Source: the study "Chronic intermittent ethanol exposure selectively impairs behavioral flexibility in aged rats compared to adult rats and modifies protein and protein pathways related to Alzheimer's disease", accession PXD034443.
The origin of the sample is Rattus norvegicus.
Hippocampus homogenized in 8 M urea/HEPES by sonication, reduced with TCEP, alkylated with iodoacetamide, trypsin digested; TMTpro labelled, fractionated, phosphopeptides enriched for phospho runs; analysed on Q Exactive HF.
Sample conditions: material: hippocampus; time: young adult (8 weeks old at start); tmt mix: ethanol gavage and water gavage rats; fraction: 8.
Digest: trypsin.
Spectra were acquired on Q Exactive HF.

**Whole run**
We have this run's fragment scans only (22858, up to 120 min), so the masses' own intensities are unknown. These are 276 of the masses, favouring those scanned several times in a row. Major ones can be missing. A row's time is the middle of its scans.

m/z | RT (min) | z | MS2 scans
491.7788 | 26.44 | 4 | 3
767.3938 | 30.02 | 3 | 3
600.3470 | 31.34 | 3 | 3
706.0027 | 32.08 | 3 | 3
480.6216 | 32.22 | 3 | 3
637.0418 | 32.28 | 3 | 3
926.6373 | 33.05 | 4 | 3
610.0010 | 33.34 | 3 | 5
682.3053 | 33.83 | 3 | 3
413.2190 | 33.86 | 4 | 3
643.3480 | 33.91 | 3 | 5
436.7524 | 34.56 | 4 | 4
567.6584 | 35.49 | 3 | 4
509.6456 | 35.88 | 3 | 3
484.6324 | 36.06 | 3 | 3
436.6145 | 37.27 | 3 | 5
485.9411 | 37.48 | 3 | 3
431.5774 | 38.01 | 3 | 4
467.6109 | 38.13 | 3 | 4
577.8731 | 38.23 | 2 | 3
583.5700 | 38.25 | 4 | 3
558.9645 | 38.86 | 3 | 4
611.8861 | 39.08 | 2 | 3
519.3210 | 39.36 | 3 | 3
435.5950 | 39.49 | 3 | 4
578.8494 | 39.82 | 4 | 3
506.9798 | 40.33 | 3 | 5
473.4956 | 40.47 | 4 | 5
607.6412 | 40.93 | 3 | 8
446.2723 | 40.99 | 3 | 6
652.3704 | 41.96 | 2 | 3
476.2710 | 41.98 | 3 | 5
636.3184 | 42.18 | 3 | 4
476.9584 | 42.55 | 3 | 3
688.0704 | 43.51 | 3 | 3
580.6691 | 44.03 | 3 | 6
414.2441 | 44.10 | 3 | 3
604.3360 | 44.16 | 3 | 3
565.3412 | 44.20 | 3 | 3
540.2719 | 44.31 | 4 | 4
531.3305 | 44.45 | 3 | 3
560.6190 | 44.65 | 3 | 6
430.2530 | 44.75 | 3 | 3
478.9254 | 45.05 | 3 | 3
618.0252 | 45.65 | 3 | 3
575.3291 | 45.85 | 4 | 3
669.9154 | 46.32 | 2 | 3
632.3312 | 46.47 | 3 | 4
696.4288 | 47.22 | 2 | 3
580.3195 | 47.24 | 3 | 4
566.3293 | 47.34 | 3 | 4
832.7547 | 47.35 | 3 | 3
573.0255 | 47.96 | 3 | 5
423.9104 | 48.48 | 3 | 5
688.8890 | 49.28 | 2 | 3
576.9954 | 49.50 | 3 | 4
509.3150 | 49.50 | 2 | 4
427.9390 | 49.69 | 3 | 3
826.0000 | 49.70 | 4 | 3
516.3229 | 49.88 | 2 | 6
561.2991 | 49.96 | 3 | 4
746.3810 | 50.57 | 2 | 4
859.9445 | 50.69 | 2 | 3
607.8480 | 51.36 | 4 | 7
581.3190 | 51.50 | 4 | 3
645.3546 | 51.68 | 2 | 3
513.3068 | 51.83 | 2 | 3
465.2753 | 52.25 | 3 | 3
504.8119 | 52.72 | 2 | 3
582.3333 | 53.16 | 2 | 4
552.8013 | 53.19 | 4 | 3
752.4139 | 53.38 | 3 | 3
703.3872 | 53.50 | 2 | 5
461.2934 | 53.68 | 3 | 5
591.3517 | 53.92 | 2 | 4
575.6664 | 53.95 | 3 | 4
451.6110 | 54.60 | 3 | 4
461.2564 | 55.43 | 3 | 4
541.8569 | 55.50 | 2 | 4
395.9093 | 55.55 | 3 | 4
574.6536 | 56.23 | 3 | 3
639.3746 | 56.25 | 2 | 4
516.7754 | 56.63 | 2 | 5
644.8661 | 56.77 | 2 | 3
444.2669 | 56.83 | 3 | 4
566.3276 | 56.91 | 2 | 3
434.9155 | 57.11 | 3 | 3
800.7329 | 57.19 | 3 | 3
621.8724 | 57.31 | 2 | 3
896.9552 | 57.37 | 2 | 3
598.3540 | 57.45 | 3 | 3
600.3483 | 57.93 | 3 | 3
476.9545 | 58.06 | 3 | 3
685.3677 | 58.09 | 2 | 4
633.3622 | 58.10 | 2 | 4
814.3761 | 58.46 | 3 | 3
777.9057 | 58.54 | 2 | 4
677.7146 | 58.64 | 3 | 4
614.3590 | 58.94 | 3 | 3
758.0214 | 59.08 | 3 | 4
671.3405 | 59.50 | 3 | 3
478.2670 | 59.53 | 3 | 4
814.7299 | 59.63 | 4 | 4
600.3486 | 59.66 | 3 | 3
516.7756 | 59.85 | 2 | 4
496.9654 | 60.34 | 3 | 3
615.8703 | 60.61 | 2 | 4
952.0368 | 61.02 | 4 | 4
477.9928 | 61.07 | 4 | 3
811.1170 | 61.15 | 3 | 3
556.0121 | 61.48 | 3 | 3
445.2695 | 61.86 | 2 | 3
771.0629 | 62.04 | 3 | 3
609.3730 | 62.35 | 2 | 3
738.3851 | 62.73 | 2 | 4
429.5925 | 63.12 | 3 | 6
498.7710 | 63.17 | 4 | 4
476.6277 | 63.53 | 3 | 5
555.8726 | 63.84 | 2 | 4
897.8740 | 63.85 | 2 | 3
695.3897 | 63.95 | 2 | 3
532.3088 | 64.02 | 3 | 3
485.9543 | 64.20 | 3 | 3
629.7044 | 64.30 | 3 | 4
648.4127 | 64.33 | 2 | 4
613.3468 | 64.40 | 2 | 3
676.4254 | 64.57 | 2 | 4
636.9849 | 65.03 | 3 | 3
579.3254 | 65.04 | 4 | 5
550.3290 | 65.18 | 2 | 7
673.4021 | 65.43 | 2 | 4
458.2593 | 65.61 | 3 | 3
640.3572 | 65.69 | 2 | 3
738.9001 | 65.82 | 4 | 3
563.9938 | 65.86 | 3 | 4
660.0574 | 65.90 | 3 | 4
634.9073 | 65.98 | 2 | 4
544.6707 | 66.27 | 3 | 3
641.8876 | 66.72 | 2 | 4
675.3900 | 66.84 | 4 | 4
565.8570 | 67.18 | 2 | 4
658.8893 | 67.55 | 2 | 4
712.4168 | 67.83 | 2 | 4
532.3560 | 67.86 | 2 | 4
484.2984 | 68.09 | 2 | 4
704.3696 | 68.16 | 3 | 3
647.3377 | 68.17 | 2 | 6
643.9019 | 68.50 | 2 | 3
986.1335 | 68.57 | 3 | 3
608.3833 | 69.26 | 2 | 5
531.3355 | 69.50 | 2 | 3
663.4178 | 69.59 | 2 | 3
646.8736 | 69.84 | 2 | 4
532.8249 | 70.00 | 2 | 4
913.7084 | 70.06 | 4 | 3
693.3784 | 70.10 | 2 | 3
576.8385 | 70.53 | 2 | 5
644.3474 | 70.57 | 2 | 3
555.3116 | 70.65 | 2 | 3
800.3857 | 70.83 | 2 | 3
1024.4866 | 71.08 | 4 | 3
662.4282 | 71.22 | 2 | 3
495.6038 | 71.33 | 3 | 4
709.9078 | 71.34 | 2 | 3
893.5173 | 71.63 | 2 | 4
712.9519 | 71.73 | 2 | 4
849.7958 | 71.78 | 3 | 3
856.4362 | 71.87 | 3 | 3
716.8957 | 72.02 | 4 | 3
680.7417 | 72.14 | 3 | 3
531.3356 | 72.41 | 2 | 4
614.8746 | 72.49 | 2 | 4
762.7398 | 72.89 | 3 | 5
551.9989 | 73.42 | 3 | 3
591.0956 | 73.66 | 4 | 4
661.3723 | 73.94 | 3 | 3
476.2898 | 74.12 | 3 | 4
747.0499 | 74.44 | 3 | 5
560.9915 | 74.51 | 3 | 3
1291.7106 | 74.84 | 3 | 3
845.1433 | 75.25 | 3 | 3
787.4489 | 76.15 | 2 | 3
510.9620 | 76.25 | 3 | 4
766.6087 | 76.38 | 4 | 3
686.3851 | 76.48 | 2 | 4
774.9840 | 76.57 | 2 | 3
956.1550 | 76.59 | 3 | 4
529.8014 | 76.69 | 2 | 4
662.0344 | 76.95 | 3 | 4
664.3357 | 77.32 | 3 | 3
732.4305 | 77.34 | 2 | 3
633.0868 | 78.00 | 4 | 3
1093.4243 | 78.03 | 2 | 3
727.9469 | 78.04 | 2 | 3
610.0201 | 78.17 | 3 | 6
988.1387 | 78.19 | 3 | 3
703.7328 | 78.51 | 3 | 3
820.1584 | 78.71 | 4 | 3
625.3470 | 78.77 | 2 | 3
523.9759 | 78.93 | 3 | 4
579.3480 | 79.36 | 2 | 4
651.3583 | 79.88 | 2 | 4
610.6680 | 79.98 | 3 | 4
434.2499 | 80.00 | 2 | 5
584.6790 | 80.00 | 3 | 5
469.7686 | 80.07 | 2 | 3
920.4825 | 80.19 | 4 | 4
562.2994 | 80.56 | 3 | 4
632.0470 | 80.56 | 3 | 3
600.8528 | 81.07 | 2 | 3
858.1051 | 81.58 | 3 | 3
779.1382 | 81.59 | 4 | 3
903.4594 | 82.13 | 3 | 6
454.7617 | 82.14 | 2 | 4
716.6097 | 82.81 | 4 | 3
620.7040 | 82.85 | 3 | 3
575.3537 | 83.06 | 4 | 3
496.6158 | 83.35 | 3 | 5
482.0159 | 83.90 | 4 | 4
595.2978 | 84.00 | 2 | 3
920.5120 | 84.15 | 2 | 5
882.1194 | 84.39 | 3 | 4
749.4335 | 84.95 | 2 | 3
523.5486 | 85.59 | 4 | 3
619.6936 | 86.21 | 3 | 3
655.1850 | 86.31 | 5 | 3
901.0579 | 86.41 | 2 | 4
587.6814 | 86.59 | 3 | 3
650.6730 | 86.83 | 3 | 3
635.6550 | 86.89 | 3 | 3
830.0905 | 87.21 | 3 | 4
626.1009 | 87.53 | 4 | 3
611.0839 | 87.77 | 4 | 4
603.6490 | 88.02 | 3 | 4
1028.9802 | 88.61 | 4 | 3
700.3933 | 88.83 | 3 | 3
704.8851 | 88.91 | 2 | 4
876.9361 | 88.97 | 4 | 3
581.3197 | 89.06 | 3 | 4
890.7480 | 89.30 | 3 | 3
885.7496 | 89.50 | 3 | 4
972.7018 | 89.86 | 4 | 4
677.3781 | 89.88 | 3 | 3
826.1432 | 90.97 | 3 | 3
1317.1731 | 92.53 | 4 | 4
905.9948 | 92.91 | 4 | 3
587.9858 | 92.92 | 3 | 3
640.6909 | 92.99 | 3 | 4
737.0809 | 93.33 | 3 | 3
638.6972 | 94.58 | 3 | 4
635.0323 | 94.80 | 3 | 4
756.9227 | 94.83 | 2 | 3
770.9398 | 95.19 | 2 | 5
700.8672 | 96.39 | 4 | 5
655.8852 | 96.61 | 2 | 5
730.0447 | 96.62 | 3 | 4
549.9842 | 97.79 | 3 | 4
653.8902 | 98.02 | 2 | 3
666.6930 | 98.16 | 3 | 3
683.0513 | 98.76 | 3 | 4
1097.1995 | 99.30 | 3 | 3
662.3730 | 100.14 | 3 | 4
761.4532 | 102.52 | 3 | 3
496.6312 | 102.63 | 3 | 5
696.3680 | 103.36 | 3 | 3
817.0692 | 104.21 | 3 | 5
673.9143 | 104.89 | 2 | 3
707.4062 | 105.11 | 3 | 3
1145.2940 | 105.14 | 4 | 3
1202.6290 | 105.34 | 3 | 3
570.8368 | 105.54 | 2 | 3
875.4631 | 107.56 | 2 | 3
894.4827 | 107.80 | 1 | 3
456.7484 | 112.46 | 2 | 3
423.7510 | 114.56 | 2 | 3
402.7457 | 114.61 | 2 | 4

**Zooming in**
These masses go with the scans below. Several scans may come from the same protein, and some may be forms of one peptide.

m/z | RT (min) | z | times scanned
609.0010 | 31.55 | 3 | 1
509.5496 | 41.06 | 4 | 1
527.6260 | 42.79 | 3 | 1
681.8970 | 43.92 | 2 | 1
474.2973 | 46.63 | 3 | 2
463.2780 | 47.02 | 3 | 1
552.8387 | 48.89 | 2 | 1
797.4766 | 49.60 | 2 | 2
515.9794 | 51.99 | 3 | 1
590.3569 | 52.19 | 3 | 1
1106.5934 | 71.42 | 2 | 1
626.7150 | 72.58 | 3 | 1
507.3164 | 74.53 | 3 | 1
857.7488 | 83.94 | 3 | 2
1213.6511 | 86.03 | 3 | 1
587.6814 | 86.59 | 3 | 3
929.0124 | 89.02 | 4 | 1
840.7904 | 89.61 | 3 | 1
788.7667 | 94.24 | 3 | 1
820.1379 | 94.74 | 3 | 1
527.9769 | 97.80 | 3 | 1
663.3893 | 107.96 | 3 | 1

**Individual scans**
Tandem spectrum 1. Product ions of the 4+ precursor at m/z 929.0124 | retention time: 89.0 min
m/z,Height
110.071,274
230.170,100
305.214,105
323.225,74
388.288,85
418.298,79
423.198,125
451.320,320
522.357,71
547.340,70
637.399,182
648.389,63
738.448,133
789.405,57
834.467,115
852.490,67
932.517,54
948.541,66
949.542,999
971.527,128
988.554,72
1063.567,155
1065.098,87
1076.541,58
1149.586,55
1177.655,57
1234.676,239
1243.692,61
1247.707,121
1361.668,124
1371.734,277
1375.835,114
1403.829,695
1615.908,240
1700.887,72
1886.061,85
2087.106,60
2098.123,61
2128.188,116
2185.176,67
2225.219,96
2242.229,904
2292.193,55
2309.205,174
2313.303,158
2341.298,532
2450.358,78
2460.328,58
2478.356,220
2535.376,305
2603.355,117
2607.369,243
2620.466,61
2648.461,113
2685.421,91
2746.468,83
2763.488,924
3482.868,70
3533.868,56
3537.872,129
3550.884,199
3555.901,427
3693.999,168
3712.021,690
Possible peptides:
1) [TMTpro]-IETWHK[TMTpro]PDLGTLENVHGLDPNTWK[TMTpro] (99%)
Fragment ions: H immonium at 110.071 | tag ion at 305.214 | b(1) at 418.298 | internal-HGLD at 423.198 | y(1) at 451.320 | b(2) at 547.340 | y(2) at 637.399 | b(3) at 648.389 | y(3) at 738.448 | b(4) at 834.467 | y(4) at 852.490 | y(5)-NH3 at 932.517 | y(5) at 949.542 | b(5) at 971.527 | b(13)++ at 1065.098 | y(7) at 1177.655 | y(8) at 1234.676 | y(9) at 1371.734 | a(6) at 1375.835 | b(6) at 1403.829 | b(8) at 1615.908 | y(16) at 2098.123 | b(14)-H2O at 2225.219 | y(18)-H2O at 2292.193 | b(19)-H2O at 2746.468

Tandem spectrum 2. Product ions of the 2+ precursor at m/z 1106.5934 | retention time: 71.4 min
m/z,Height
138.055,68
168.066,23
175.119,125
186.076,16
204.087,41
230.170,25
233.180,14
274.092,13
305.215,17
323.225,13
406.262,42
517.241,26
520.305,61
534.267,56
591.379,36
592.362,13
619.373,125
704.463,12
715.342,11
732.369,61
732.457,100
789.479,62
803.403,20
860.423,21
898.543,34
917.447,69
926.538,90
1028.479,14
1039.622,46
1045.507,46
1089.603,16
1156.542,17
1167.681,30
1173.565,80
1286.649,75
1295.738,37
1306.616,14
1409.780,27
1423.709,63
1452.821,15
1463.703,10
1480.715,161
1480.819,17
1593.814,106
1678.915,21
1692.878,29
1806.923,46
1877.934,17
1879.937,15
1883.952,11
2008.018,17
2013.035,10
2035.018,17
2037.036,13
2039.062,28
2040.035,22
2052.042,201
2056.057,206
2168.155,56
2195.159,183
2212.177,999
Possible peptides:
1) [TMTpro]-TNVLGHLQQGGAPTPFDR (99%)
Fragment ions: y(1) at 175.119 | tag ion at 305.215 | b(1) at 406.262 | y(4)-NH3 at 517.241 | b(2) at 520.305 | y(4) at 534.267 | a(3) at 591.379 | b(3) at 619.373 | a(4) at 704.463 | y(6)-NH3 at 715.342 | y(6) at 732.369 | b(4) at 732.457 | b(5) at 789.479 | y(7) at 803.403 | y(8) at 860.423 | a(6) at 898.543 | y(9) at 917.447 | b(6) at 926.538 | y(10)-NH3 at 1028.479 | b(7) at 1039.622 | y(10) at 1045.507 | y(11)-NH3 at 1156.542 | b(8) at 1167.681 | y(11) at 1173.565 | y(12) at 1286.649 | b(9) at 1295.738 | b(11) at 1409.780 | y(13) at 1423.709 | a(12) at 1452.821 | y(14)-NH3 at 1463.703 | y(14) at 1480.715 | b(12) at 1480.819 | y(15) at 1593.814 | b(14) at 1678.915 | y(16) at 1692.878 | y(17) at 1806.923 | p at 2212.177

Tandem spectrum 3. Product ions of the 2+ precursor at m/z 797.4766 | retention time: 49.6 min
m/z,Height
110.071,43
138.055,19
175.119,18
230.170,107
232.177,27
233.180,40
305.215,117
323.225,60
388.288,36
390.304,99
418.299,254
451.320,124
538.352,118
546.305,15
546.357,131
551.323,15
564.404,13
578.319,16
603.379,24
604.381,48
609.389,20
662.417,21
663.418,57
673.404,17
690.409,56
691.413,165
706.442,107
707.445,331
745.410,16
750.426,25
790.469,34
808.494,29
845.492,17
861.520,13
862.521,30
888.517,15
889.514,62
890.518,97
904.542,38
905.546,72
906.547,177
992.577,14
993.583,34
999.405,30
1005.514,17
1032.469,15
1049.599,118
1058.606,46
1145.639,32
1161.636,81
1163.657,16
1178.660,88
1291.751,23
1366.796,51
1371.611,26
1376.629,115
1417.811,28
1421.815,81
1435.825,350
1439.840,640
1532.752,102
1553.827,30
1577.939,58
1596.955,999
Possible peptides:
1) [TMTpro]-IQGSPTPASK[TMTpro] (99%)
Fragment ions: tag ion at 305.215 | a(1) at 390.304 | b(1) at 418.299 | y(1) at 451.320 | y(2) at 538.352 | b(2) at 546.357 | b(3) at 603.379 | y(3) at 609.389 | a(4) at 662.417 | b(4) at 690.409 | y(4) at 706.442 | y(5)-NH3 at 790.469 | b(6) at 888.517 | y(6) at 904.542

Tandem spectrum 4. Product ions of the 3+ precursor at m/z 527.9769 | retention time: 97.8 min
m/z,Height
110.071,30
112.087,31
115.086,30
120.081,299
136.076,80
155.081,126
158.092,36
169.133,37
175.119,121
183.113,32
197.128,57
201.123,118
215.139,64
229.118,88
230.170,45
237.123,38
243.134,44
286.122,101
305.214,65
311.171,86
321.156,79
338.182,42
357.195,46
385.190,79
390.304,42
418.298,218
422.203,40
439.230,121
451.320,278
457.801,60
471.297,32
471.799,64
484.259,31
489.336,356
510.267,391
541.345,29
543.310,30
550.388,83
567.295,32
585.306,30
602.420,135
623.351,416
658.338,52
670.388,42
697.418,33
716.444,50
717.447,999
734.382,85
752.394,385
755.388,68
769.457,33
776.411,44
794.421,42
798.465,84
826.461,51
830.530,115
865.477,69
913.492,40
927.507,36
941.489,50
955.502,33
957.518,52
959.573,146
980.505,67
Possible peptides:
1) [TMTpro]-LALDIEIATYR (50%)
2) [TMTpro]-LALDLEIATYR (50%)
Fragment ions (best match): R-NH3 immonium at 112.087 | Y immonium at 136.076 | y(1)-NH3 at 158.092 | y(1) at 175.119 | internal-LD-CO at 201.123 | internal-IE-CO at 215.139 | internal-LD at 229.118 | internal-IE at 243.134 | tag ion at 305.214 | y(2)-NH3 at 321.156 | y(2) at 338.182 | a(1) at 390.304 | b(1) at 418.298 | y(3)-NH3 at 422.203 | y(3) at 439.230 | b(2) at 489.336 | y(4) at 510.267 | b(3) at 602.420 | y(5) at 623.351 | b(4) at 717.447 | y(6)-H2O at 734.382 | y(6) at 752.394 | b(5) at 830.530 | y(7) at 865.477 | b(6) at 959.573 | y(8) at 980.505

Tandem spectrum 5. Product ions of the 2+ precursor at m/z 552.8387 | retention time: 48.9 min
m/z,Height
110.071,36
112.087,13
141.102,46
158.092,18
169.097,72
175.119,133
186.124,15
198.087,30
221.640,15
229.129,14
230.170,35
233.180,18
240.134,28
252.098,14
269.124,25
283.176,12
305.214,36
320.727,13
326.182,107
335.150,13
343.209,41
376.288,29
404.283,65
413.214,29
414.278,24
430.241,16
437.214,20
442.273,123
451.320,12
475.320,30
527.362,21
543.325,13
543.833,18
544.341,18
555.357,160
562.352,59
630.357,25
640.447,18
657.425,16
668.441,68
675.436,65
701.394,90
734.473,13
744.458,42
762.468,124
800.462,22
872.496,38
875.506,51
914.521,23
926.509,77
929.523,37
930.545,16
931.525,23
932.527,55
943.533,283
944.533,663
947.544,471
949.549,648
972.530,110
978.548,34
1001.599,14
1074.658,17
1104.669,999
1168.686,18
Possible peptides:
1) [TMTpro]-VASLSPAR (99%)
Fragment ions: R-NH3 immonium at 112.087 | y(1)-NH3 at 158.092 | y(1) at 175.119 | y(2)-NH3 at 229.129 | tag ion at 305.214 | y(3)-NH3 at 326.182 | y(3) at 343.209 | a(1) at 376.288 | b(1) at 404.283 | y(4)-NH3 at 413.214 | y(4) at 430.241 | b(2) at 475.320 | y(5) at 543.325 | p-H2O++ at 543.833 | b(3)-H2O at 544.341 | b(3) at 562.352 | y(6) at 630.357 | b(4)-H2O at 657.425 | b(4) at 675.436 | y(7) at 701.394 | a(5) at 734.473 | b(5)-H2O at 744.458 | b(5) at 762.468 | p at 1104.669

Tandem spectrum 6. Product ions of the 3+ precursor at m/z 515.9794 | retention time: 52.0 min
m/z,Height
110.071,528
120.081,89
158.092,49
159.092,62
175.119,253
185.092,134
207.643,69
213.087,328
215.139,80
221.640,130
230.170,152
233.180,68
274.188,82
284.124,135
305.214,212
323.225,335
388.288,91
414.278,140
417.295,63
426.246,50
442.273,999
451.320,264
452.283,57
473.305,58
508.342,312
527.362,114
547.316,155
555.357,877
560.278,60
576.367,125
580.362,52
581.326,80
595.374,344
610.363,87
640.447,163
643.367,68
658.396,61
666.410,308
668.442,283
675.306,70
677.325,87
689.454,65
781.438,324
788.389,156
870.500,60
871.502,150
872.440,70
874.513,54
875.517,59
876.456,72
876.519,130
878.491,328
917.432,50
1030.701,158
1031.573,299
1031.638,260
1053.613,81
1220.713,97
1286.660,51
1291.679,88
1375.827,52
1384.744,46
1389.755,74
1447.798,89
Possible peptides:
1) [TMTpro]-HLIPDASGK[TMTpro] (99%)
Fragment ions: H immonium at 110.071 | internal-PD-CO at 185.092 | internal-PD at 213.087 | b(1)++ at 221.640 | internal-PDA at 284.124 | tag ion at 305.214 | a(1) at 414.278 | b(1) at 442.273 | y(1) at 451.320 | y(2) at 508.342 | a(2) at 527.362 | b(2) at 555.357 | y(3) at 595.374 | a(3) at 640.447 | y(4) at 666.410 | b(3) at 668.442 | y(5) at 781.438 | y(6) at 878.491

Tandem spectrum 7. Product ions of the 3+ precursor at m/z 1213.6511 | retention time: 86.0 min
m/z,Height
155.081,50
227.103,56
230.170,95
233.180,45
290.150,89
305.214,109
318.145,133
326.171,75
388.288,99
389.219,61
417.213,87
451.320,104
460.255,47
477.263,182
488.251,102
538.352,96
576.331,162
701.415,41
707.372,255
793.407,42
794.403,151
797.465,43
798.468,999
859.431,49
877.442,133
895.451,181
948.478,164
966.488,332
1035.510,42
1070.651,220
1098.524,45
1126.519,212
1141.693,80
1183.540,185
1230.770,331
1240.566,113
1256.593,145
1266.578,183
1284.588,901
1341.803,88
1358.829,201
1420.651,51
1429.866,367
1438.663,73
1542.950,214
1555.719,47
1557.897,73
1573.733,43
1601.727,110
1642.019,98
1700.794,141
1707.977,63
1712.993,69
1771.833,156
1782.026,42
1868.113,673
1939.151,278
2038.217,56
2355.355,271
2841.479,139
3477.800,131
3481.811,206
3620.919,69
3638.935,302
Possible peptides:
1) [TMTpro]-GDVMSTAC[Carbamidomethyl]GTPGYVAPEVLAQK[TMTpro]PYSK[TMTpro] (99%)
Fragment ions: internal-PG at 155.081 | internal-PE at 227.103 | tag ion at 305.214 | internal-PGY at 318.145 | internal-PEV at 326.171 | internal-PGYV at 417.213 | y(1) at 451.320 | b(2) at 477.263 | internal-PGYVA at 488.251 | y(2) at 538.352 | b(3) at 576.331 | y(3) at 701.415 | b(4) at 707.372 | b(5) at 794.403 | y(4) at 798.468 | b(6)-H2O at 877.442 | b(6) at 895.451 | b(7)-H2O at 948.478 | b(7) at 966.488 | a(8) at 1098.524 | b(8) at 1126.519 | b(9) at 1183.540 | y(5) at 1230.770 | a(10) at 1256.593 | b(10)-H2O at 1266.578 | b(10) at 1284.588 | y(6)-NH3 at 1341.803 | y(6) at 1358.829 | b(12)-H2O at 1420.651 | y(7) at 1429.866 | b(12) at 1438.663 | y(8) at 1542.950 | a(13) at 1573.733 | b(13) at 1601.727 | y(9) at 1642.019 | b(14) at 1700.794 | b(15) at 1771.833 | y(11) at 1868.113 | y(12) at 1939.151 | y(13) at 2038.217 | y(16) at 2355.355 | b(22) at 2841.479 | p at 3638.935

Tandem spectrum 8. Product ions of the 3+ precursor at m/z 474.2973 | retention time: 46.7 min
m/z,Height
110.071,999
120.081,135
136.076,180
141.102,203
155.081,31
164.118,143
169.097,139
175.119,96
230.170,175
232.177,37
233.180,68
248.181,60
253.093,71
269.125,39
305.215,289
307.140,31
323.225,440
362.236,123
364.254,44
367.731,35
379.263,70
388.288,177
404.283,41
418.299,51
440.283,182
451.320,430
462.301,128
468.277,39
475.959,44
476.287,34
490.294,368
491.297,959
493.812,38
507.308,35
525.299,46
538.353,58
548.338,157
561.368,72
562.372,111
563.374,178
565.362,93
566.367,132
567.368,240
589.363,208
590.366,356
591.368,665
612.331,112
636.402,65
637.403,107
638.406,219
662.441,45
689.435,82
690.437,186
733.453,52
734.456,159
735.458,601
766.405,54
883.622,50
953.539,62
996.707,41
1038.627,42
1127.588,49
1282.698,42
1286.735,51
Possible peptides:
1) [TMTpro]-GQVVPANK[TMTpro] (99%)
Fragment ions: tag ion at 305.215 | b(1) at 362.236 | y(1) at 451.320 | a(2) at 462.301 | b(2) at 490.294 | y(2)-NH3 at 548.338 | a(3) at 561.368 | y(2) at 565.362 | b(3) at 589.363 | y(3) at 636.402 | y(4) at 733.453 | b(7)-NH3 at 953.539

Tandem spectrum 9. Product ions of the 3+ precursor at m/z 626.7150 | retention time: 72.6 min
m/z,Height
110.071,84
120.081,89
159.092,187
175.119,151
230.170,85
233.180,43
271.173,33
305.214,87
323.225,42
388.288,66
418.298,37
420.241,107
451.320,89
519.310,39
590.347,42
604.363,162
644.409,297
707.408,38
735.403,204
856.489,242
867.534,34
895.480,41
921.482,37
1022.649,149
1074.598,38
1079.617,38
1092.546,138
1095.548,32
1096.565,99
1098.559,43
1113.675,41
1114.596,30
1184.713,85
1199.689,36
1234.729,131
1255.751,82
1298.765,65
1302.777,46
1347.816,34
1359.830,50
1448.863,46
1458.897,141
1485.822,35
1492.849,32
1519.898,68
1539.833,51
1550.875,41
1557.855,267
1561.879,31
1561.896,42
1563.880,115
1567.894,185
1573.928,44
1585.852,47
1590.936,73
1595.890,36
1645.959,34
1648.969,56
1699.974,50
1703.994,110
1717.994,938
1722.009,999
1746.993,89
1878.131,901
Possible peptides:
1) [TMTpro]-DVAK[TMTpro]PDLTAALR (99%)
Fragment ions: y(1) at 175.119 | tag ion at 305.214 | b(1) at 420.241 | b(2) at 519.310 | b(3) at 590.347 | y(6) at 644.409 | y(8) at 856.489 | b(4) at 1022.649 | b(6) at 1234.729 | b(7) at 1347.816 | y(10) at 1359.830 | b(8) at 1448.863 | y(11) at 1458.897 | b(9) at 1519.898 | b(10) at 1590.936 | p at 1878.131

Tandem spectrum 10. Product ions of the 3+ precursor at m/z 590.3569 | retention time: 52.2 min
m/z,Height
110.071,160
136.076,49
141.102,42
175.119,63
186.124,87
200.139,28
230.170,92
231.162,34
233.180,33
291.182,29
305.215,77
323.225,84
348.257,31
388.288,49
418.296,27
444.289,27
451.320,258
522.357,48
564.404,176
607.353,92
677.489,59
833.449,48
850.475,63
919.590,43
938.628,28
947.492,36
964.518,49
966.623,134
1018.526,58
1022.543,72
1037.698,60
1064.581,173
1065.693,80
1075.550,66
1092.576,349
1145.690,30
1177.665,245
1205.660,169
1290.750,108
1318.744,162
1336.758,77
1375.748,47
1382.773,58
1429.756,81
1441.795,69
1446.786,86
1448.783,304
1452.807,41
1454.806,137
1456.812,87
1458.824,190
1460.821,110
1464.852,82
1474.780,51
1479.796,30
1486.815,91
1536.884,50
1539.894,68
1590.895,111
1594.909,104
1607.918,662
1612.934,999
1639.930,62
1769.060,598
Possible peptides:
1) [TMTpro]-RYPEGGQILK[TMTpro] (99%)
Fragment ions: Y immonium at 136.076 | b(1)++ at 231.162 | tag ion at 305.215 | y(1) at 451.320 | y(2) at 564.404 | b(2)-NH3 at 607.353 | y(3) at 677.489 | b(4)-NH3 at 833.449 | b(4) at 850.475 | y(6) at 919.590 | b(6)-NH3 at 947.492 | b(6) at 964.518 | a(7) at 1064.581 | b(7)-NH3 at 1075.550 | b(7) at 1092.576 | y(8) at 1145.690 | a(8) at 1177.665 | b(8) at 1205.660 | y(9)-H2O at 1290.750 | b(9) at 1318.744 | p at 1769.060

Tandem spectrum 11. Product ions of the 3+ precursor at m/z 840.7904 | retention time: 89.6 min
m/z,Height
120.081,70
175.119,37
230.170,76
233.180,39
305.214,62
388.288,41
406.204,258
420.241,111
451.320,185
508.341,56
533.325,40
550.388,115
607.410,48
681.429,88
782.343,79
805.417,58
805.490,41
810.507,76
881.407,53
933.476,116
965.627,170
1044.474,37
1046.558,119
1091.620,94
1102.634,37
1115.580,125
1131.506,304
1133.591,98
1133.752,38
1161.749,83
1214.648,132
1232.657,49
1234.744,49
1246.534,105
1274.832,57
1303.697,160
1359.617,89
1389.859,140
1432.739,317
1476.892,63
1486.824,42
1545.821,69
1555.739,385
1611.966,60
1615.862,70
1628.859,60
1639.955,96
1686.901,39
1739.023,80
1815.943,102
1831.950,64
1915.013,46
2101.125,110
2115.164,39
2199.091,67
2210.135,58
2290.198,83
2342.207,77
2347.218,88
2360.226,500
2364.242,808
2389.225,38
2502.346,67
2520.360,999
Possible peptides:
1) [TMTpro]-DLK[TMTpro]PVLDSYVFNDGSSR (99%)
Fragment ions: F immonium at 120.081 | y(1) at 175.119 | tag ion at 305.214 | y(4) at 406.204 | b(1) at 420.241 | b(2) at 533.325 | y(7) at 782.343 | y(8) at 881.407 | b(3) at 965.627 | y(9) at 1044.474 | y(10) at 1131.506 | a(5) at 1133.752 | b(5) at 1161.749 | y(11) at 1246.534 | b(6) at 1274.832 | y(12) at 1359.617 | b(7) at 1389.859 | b(8) at 1476.892 | y(14) at 1555.739 | a(9) at 1611.966 | b(9) at 1639.955 | b(10) at 1739.023 | y(16) at 2101.125 | b(13) at 2115.164 | p at 2520.360
Another precursor seems to contribute: [TMTpro]-AYHEQLSVAEITNAC[Carbamidomethyl]FEPANQMVK[TMTpro] (4+), giving y(1) at 451.320 | y(2) at 550.388 | y(3) at 681.429 | b(4) at 805.417 | b(5) at 933.476 | b(6) at 1046.558 | y(7) at 1091.620 | b(7) at 1133.591 | b(8) at 1232.657 | b(9) at 1303.697 | b(10) at 1432.739 | b(11) at 1545.821 | b(14) at 1831.950

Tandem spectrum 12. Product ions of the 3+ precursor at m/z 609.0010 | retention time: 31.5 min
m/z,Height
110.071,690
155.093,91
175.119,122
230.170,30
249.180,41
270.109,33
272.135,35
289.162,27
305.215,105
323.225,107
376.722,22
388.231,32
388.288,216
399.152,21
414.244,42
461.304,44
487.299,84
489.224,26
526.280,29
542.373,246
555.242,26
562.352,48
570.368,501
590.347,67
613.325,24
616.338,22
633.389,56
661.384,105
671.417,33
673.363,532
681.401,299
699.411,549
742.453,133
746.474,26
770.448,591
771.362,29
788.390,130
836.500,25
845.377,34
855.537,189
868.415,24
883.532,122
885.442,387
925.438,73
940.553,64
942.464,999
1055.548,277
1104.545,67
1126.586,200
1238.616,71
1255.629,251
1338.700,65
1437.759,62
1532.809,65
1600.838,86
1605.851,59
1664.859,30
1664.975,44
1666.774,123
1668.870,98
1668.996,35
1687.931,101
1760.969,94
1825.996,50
Possible peptides:
1) HK[TMTpro]EAIGPDGEVVNR (99%)
Fragment ions: H immonium at 110.071 | y(1) at 175.119 | internal-GPD at 270.109 | y(2)-NH3 at 272.135 | y(2) at 289.162 | tag ion at 305.215 | b(4)-H2O++ at 376.722 | y(3) at 388.231 | internal-PDGE at 399.152 | y(4) at 487.299 | a(2) at 542.373 | internal-K[TMTpro]E at 562.352 | b(2) at 570.368 | y(5) at 616.338 | internal-K[TMTpro]EA at 633.389 | a(3) at 671.417 | y(6) at 673.363 | b(3)-H2O at 681.401 | b(3) at 699.411 | a(4) at 742.453 | internal-K[TMTpro]EAI at 746.474 | b(4) at 770.448 | y(7)-NH3 at 771.362 | y(7) at 788.390 | a(5) at 855.537 | y(8)-NH3 at 868.415 | b(5) at 883.532 | y(8) at 885.442 | y(9)-NH3 at 925.438 | b(6) at 940.553 | y(9) at 942.464 | y(10) at 1055.548 | y(11) at 1126.586 | y(12) at 1255.629 | b(10) at 1338.700 | b(11) at 1437.759 | y(13) at 1687.931

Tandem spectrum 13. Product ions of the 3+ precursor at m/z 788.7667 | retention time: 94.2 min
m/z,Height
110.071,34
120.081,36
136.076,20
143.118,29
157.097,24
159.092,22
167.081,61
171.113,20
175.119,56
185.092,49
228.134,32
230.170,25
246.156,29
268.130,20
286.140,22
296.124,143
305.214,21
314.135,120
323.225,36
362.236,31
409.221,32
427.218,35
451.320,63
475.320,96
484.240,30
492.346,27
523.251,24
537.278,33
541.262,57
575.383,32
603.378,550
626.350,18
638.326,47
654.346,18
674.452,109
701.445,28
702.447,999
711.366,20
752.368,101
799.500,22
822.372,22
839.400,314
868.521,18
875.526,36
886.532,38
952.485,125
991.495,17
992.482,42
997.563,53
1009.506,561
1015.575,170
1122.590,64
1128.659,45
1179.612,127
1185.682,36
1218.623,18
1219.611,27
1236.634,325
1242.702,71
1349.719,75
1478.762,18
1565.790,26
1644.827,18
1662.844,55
Possible peptides:
1) [TMTpro]-GLQVPSELGGLGLSNTQYAR (99%)
Fragment ions: Y immonium at 136.076 | internal-LG-CO at 143.118 | internal-PS-CO at 157.097 | internal-PS-H2O at 167.081 | internal-LG at 171.113 | y(1) at 175.119 | internal-PS at 185.092 | internal-QV at 228.134 | y(2) at 246.156 | internal-PSE-H2O at 296.124 | tag ion at 305.214 | internal-PSE at 314.135 | b(1) at 362.236 | y(3) at 409.221 | internal-PSEL at 427.218 | b(2) at 475.320 | internal-PSELG at 484.240 | y(4) at 537.278 | internal-PSELGG at 541.262 | a(3) at 575.383 | b(3) at 603.378 | y(5) at 638.326 | a(4) at 674.452 | b(4) at 702.447 | y(6) at 752.368 | b(5) at 799.500 | y(7)-NH3 at 822.372 | y(7) at 839.400 | b(6)-H2O at 868.521 | b(6) at 886.532 | y(8) at 952.485 | y(9)-H2O at 991.495 | y(9)-NH3 at 992.482 | b(7)-H2O at 997.563 | y(9) at 1009.506 | b(7) at 1015.575 | y(10) at 1122.590 | b(8) at 1128.659 | y(11) at 1179.612 | b(9) at 1185.682 | y(12)-H2O at 1218.623 | y(12)-NH3 at 1219.611 | y(12) at 1236.634 | b(10) at 1242.702 | y(13) at 1349.719 | y(14) at 1478.762 | y(15) at 1565.790 | y(16)-H2O at 1644.827 | y(16) at 1662.844

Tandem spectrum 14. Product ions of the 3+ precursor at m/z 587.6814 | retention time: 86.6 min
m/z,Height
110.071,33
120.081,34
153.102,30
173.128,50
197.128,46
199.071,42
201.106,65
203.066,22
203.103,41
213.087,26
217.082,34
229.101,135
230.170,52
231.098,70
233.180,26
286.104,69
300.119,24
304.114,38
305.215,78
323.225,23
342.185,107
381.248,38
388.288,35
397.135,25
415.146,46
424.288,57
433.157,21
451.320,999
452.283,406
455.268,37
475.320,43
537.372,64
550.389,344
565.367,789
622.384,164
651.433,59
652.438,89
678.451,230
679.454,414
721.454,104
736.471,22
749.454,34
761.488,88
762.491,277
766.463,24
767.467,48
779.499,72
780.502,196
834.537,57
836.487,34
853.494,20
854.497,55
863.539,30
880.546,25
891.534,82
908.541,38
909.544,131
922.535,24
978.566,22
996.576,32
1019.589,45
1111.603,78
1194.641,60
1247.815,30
Possible peptides:
1) [TMTpro]-FILTESDTVK[TMTpro] (99%)
Fragment ions: F immonium at 120.081 | internal-ES-H2O at 199.071 | internal-SD at 203.066 | internal-TE-CO at 203.103 | internal-TE-H2O at 213.087 | internal-ES at 217.082 | internal-TE at 231.098 | internal-SDT-H2O at 286.104 | internal-SDT at 304.114 | tag ion at 305.215 | a(1) at 424.288 | internal-TESD at 433.157 | y(1) at 451.320 | b(1) at 452.283 | a(2) at 537.372 | y(2) at 550.389 | b(2) at 565.367 | y(3) at 651.433 | b(3) at 678.451 | b(4)-H2O at 761.488 | y(4) at 766.463 | b(4) at 779.499 | y(5) at 853.494 | a(5) at 880.546 | b(5) at 908.541

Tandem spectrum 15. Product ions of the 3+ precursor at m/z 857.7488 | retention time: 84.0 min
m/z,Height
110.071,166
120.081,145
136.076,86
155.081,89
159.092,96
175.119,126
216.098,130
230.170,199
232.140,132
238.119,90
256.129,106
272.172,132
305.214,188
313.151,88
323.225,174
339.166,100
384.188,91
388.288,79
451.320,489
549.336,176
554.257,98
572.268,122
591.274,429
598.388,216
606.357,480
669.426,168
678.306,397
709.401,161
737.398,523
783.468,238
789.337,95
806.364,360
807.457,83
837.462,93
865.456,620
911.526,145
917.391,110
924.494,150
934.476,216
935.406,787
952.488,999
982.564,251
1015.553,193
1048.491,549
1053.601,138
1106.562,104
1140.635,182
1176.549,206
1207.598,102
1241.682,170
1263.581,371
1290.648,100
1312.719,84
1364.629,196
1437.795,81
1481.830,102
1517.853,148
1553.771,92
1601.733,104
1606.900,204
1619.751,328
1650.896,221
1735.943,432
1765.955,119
Possible peptides:
1) [TMTpro]-PFGMQSPGTTSQIEQSPMMGR (99%)
Fragment ions: F immonium at 120.081 | internal-PG at 155.081 | y(1) at 175.119 | internal-QS at 216.098 | y(2) at 232.140 | internal-PGT-H2O at 238.119 | internal-PGT at 256.129 | tag ion at 305.214 | internal-QSP at 313.151 | b(2) at 549.336 | internal-PGTTSQ at 572.268 | y(5) at 591.274 | b(3) at 606.357 | y(6) at 678.306 | a(4) at 709.401 | b(4) at 737.398 | y(7)-NH3 at 789.337 | y(7) at 806.364 | a(5) at 837.462 | b(5) at 865.456 | y(8)-H2O at 917.391 | a(6) at 924.494 | b(6)-H2O at 934.476 | y(8) at 935.406 | b(6) at 952.488 | y(9) at 1048.491 | b(8) at 1106.562 | y(10) at 1176.549 | y(11) at 1263.581 | b(10)-H2O at 1290.648 | y(12) at 1364.629 | y(15)-H2O at 1601.733 | y(15) at 1619.751

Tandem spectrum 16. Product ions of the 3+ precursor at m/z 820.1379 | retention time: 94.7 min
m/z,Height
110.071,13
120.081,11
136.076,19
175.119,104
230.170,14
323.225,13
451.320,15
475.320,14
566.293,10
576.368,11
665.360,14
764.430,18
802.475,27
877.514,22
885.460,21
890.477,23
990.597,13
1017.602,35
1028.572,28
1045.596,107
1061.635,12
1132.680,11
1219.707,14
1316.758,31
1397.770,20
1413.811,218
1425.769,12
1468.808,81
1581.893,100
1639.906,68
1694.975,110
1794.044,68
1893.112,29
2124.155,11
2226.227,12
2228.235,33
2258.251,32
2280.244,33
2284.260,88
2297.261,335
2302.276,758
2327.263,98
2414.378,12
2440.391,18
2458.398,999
Possible peptides:
1) [TMTpro]-GITSRPEPPSAAILVVYLDR (99%)
Fragment ions: Y immonium at 136.076 | y(1) at 175.119 | b(2) at 475.320 | y(4) at 566.293 | b(3) at 576.368 | y(5) at 665.360 | y(6) at 764.430 | b(5)-NH3 at 802.475 | y(7) at 877.514 | y(8) at 990.597 | a(7) at 1017.602 | b(7) at 1045.596 | y(9) at 1061.635 | y(10) at 1132.680 | y(11) at 1219.707 | y(12) at 1316.758 | b(11) at 1397.770 | y(13) at 1413.811 | b(12) at 1468.808 | b(13) at 1581.893 | y(15) at 1639.906 | b(14) at 1694.975 | b(15) at 1794.044 | b(16) at 1893.112 | p at 2458.398

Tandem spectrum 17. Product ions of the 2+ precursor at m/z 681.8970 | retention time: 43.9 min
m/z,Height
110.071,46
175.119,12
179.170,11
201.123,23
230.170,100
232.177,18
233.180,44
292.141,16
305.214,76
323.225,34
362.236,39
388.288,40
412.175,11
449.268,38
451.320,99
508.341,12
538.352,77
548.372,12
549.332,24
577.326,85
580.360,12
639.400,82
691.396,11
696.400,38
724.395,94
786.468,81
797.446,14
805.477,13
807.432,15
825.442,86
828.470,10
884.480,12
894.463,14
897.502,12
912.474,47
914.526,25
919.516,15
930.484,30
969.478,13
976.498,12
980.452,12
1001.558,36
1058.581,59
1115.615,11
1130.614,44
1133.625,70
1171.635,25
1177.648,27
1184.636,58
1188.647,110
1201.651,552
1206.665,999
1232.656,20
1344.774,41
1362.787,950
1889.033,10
Possible peptides:
1) [TMTpro]-GSQFTSK[TMTpro] (99%)
Fragment ions: tag ion at 305.214 | b(1) at 362.236 | b(2) at 449.268 | y(1) at 451.320 | y(2) at 538.352 | a(3) at 549.332 | b(3) at 577.326 | y(3) at 639.400 | a(4) at 696.400 | b(4) at 724.395 | y(4) at 786.468 | a(5) at 797.446 | b(5)-H2O at 807.432 | b(5) at 825.442 | a(6) at 884.480 | b(6)-H2O at 894.463 | y(5)-NH3 at 897.502 | b(6) at 912.474 | y(5) at 914.526 | y(6) at 1001.558 | p at 1362.787

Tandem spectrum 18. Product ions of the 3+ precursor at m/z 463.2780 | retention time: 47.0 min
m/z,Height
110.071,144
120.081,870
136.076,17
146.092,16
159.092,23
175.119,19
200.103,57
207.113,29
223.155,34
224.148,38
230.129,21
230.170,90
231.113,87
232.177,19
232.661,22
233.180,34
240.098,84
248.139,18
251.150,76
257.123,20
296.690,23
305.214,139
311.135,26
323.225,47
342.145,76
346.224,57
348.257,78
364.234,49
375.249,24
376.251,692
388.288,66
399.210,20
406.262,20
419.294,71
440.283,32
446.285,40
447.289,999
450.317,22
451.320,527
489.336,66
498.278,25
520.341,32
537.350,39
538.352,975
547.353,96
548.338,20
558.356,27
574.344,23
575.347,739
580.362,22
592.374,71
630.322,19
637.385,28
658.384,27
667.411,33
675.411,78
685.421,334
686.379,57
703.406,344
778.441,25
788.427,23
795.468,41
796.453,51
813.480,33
Possible peptides:
1) [TMTpro]-AAQQFSK[TMTpro] (99%)
Fragment ions: F immonium at 120.081 | internal-AQ at 200.103 | internal-QQ at 257.123 | tag ion at 305.214 | a(1) at 348.257 | b(1) at 376.251 | a(2) at 419.294 | b(2) at 447.289 | y(1) at 451.320 | y(6)-NH3++ at 498.278 | y(2)-H2O at 520.341 | y(2) at 538.352 | a(3) at 547.353 | b(3) at 575.347 | y(3)-H2O at 667.411 | a(4) at 675.411 | y(3) at 685.421 | b(4)-NH3 at 686.379 | b(4) at 703.406 | y(4)-H2O at 795.468 | y(4)-NH3 at 796.453 | y(4) at 813.480

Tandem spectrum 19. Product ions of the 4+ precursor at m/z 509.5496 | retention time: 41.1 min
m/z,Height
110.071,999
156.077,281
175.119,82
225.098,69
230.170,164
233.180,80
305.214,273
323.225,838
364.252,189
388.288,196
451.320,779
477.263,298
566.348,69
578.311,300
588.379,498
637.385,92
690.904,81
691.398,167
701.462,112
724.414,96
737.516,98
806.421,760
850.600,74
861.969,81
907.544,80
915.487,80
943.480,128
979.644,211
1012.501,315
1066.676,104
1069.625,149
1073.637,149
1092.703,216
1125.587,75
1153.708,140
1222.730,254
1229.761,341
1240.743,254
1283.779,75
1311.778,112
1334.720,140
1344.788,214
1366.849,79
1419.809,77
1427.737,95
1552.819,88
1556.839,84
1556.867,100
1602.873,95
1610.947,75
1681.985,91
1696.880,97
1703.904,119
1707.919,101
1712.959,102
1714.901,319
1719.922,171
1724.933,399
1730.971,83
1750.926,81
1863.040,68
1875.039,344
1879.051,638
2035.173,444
Possible peptides:
1) [TMTpro]-K[TMTpro]LESSSASEGK[TMTpro] (99%)
Fragment ions: tag ion at 305.214 | y(1) at 451.320 | y(3) at 637.385 | b(8)-H2O++ at 690.904 | b(8)-NH3++ at 691.398 | y(4) at 724.414 | b(1) at 737.516 | b(2) at 850.600 | b(3) at 979.644 | b(4) at 1066.676 | b(5) at 1153.708 | b(6)-H2O at 1222.730 | b(6) at 1240.743 | a(7) at 1283.779 | b(7) at 1311.778 | p at 2035.173

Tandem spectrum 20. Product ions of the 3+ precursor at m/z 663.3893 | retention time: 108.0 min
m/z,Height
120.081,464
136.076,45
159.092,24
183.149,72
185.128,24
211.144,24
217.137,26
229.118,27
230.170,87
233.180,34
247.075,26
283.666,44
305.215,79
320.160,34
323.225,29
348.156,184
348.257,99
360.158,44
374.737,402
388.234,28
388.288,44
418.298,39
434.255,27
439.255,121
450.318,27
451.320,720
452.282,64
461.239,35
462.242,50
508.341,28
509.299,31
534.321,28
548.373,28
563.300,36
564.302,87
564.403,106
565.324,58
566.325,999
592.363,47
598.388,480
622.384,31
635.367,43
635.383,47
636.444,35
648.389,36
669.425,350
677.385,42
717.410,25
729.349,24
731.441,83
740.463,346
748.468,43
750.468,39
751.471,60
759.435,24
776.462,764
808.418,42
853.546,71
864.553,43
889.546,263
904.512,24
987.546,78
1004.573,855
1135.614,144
Possible peptides:
1) [TMTpro]-FNPILDMLAAFK[TMTpro] (99%)
Fragment ions: F immonium at 120.081 | internal-PI-CO at 183.149 | internal-LA at 185.128 | internal-PI at 211.144 | internal-LD at 229.118 | internal-DM at 247.075 | tag ion at 305.215 | internal-LDM at 360.158 | internal-PILD at 439.255 | y(1) at 451.320 | b(1) at 452.282 | b(2) at 566.325 | y(2) at 598.388 | a(3) at 635.383 | y(3) at 669.425 | y(4) at 740.463 | a(4) at 748.468 | b(4)-NH3 at 759.435 | b(4) at 776.462 | y(5) at 853.546 | b(5) at 889.546 | b(6)-NH3 at 987.546 | b(6) at 1004.573 | b(7) at 1135.614

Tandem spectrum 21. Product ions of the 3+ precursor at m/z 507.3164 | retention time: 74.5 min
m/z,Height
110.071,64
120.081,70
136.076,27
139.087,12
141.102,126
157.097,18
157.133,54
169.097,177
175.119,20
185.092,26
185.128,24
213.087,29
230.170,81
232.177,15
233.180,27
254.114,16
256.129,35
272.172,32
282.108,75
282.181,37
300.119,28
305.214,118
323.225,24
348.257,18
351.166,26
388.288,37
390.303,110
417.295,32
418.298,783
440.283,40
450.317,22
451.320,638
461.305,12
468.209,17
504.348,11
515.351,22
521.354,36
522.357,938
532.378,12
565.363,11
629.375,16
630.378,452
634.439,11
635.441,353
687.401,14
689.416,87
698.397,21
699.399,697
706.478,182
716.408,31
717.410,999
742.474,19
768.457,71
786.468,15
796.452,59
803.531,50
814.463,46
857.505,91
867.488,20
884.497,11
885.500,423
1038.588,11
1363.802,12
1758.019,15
Possible peptides:
1) [TMTpro]-LPDSPALAK[TMTpro] (99%)
Fragment ions: internal-PA-CO at 141.102 | internal-SP-CO at 157.097 | internal-AL-CO at 157.133 | internal-PA at 169.097 | internal-SP at 185.092 | internal-AL at 185.128 | internal-PD at 213.087 | internal-SPA at 256.129 | internal-PDS-H2O at 282.108 | internal-PAL at 282.181 | internal-PDS at 300.119 | tag ion at 305.214 | a(1) at 390.303 | b(1) at 418.298 | y(1) at 451.320 | internal-PDSPA at 468.209 | y(2)-H2O at 504.348 | b(2) at 515.351 | y(2) at 522.357 | b(3) at 630.378 | y(3) at 635.441 | a(4) at 689.416 | b(4)-H2O at 699.399 | y(4) at 706.478 | b(4) at 717.410 | a(5) at 786.468 | b(5)-H2O at 796.452 | y(5) at 803.531 | b(5) at 814.463 | a(6) at 857.505 | b(6)-H2O at 867.488 | b(6) at 885.500

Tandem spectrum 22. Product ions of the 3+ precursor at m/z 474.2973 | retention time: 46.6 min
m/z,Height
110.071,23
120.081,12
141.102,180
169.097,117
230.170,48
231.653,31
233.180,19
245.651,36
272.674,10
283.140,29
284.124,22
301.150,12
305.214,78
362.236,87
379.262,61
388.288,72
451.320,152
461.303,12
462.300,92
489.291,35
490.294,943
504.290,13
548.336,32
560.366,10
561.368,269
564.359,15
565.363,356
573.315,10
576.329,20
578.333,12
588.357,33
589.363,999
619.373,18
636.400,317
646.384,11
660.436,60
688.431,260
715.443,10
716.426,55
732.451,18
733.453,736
The same precursor as scan 8 and at about the same time. Recurring here: that scan's b(1), b(2), b(3), y(1), y(2), y(3) and y(4).
Possible peptides:
1) [TMTpro]-GQVVPANK[TMTpro] (99%)
Fragment ions: internal-PA-CO at 141.102 | internal-PA at 169.097 | internal-PAN at 283.140 | tag ion at 305.214 | b(1) at 362.236 | y(1) at 451.320 | a(2) at 462.300 | b(2) at 490.294 | y(2)-NH3 at 548.336 | a(3) at 561.368 | y(2) at 565.363 | b(3) at 589.363 | y(3)-NH3 at 619.373 | y(3) at 636.400 | a(4) at 660.436 | b(4) at 688.431 | y(4)-H2O at 715.443 | y(4)-NH3 at 716.426 | y(4) at 733.453

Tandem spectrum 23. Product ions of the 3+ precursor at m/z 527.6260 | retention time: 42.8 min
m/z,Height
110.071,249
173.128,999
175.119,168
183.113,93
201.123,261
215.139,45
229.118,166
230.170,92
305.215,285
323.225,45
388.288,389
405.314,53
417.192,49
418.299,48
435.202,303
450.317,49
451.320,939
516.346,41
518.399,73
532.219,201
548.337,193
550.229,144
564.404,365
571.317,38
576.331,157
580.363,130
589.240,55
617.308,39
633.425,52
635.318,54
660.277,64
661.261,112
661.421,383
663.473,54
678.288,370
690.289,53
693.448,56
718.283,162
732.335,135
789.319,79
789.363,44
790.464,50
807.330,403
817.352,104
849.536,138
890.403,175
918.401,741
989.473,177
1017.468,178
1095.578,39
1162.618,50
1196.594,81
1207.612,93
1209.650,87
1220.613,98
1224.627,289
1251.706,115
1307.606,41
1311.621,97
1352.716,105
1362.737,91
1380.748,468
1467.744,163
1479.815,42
Possible peptides:
1) TVEMRDGEVIK[TMTpro] (99%)
Fragment ions: a(2) at 173.128 | b(2)-H2O at 183.113 | b(2) at 201.123 | internal-VE at 229.118 | tag ion at 305.215 | internal-EMR at 417.192 | y(1) at 451.320 | internal-EMRD at 532.219 | y(2) at 564.404 | b(5) at 617.308 | y(3) at 663.473 | b(6) at 732.335 | b(7) at 789.363 | y(5) at 849.536 | a(8) at 890.403 | b(8) at 918.401 | a(9) at 989.473 | b(9) at 1017.468 | y(8) at 1251.706 | y(9)-H2O at 1362.737 | y(9) at 1380.748 | y(10) at 1479.815

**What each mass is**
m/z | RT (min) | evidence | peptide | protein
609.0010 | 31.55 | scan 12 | HK[TMTpro]EAIGPDGEVVNR | Caskin1
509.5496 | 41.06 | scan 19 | [TMTpro]-K[TMTpro]LESSSASEGK[TMTpro] | Caskin1
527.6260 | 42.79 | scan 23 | TVEMRDGEVIK[TMTpro] | Gfap
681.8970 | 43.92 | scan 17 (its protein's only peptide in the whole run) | [TMTpro]-GSQFTSK[TMTpro] | Smc3 (rests on one peptide)
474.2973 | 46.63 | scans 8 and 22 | [TMTpro]-GQVVPANK[TMTpro] | Synpo
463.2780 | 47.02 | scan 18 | [TMTpro]-AAQQFSK[TMTpro] | Myo18a
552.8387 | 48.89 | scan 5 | [TMTpro]-VASLSPAR | Synpo
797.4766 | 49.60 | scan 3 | [TMTpro]-IQGSPTPASK[TMTpro] | Caskin1
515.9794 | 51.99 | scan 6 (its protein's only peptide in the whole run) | [TMTpro]-HLIPDASGK[TMTpro] | Frmpd4 (rests on one peptide)
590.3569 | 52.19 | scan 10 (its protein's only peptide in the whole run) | [TMTpro]-RYPEGGQILK[TMTpro] | Sacs (rests on one peptide)
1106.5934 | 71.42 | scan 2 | [TMTpro]-TNVLGHLQQGGAPTPFDR | Pfkl
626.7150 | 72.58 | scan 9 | [TMTpro]-DVAK[TMTpro]PDLTAALR | Gfap
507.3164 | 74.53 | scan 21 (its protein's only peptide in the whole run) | [TMTpro]-LPDSPALAK[TMTpro] | Stim1 (rests on one peptide)
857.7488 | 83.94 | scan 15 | [TMTpro]-PFGMQSPGTTSQIEQSPMMGR | Synpo
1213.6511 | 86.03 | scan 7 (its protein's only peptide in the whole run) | [TMTpro]-GDVMSTAC[Carbamidomethyl]GTPGYVAPEVLAQK[TMTpro]PYSK[TMTpro] | Camk1d (rests on one peptide)
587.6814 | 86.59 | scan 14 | [TMTpro]-FILTESDTVK[TMTpro] | Caskin1
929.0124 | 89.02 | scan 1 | [TMTpro]-IETWHK[TMTpro]PDLGTLENVHGLDPNTWK[TMTpro] | Pitpnb
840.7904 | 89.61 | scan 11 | [TMTpro]-DLK[TMTpro]PVLDSYVFNDGSSR | Tsg101
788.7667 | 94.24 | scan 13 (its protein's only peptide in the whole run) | [TMTpro]-GLQVPSELGGLGLSNTQYAR | Acadvl (rests on one peptide)
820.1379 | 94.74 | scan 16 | [TMTpro]-GITSRPEPPSAAILVVYLDR | Esyt1
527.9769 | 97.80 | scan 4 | [TMTpro]-LALDIEIATYR (I or L uncertain) | Gfap (or a close relative)
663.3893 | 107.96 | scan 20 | [TMTpro]-FNPILDMLAAFK[TMTpro] | Phkb

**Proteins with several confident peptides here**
- Scans 3, 12, 14 and 19: 4 peptides of Caskin-1 (Caskin1, Q8VHK2). These scans cover residues 464-474, 1050-1063, 1141-1150 and 1240-1249 of its 1430 residues.
- Scans 4, 9 and 23: 3 peptides of Glial fibrillary acidic protein (Gfap, P47819). These scans cover residues 223-234, 355-365 and 410-420 of its 430 residues. 1 of the peptides could also come from a close relative.
- Scans 5, 8, 15 and 22: 3 peptides of Synaptopodin (Synpo, Q9Z327). These scans cover residues 475-495, 589-596 and 763-770 of its 931 residues.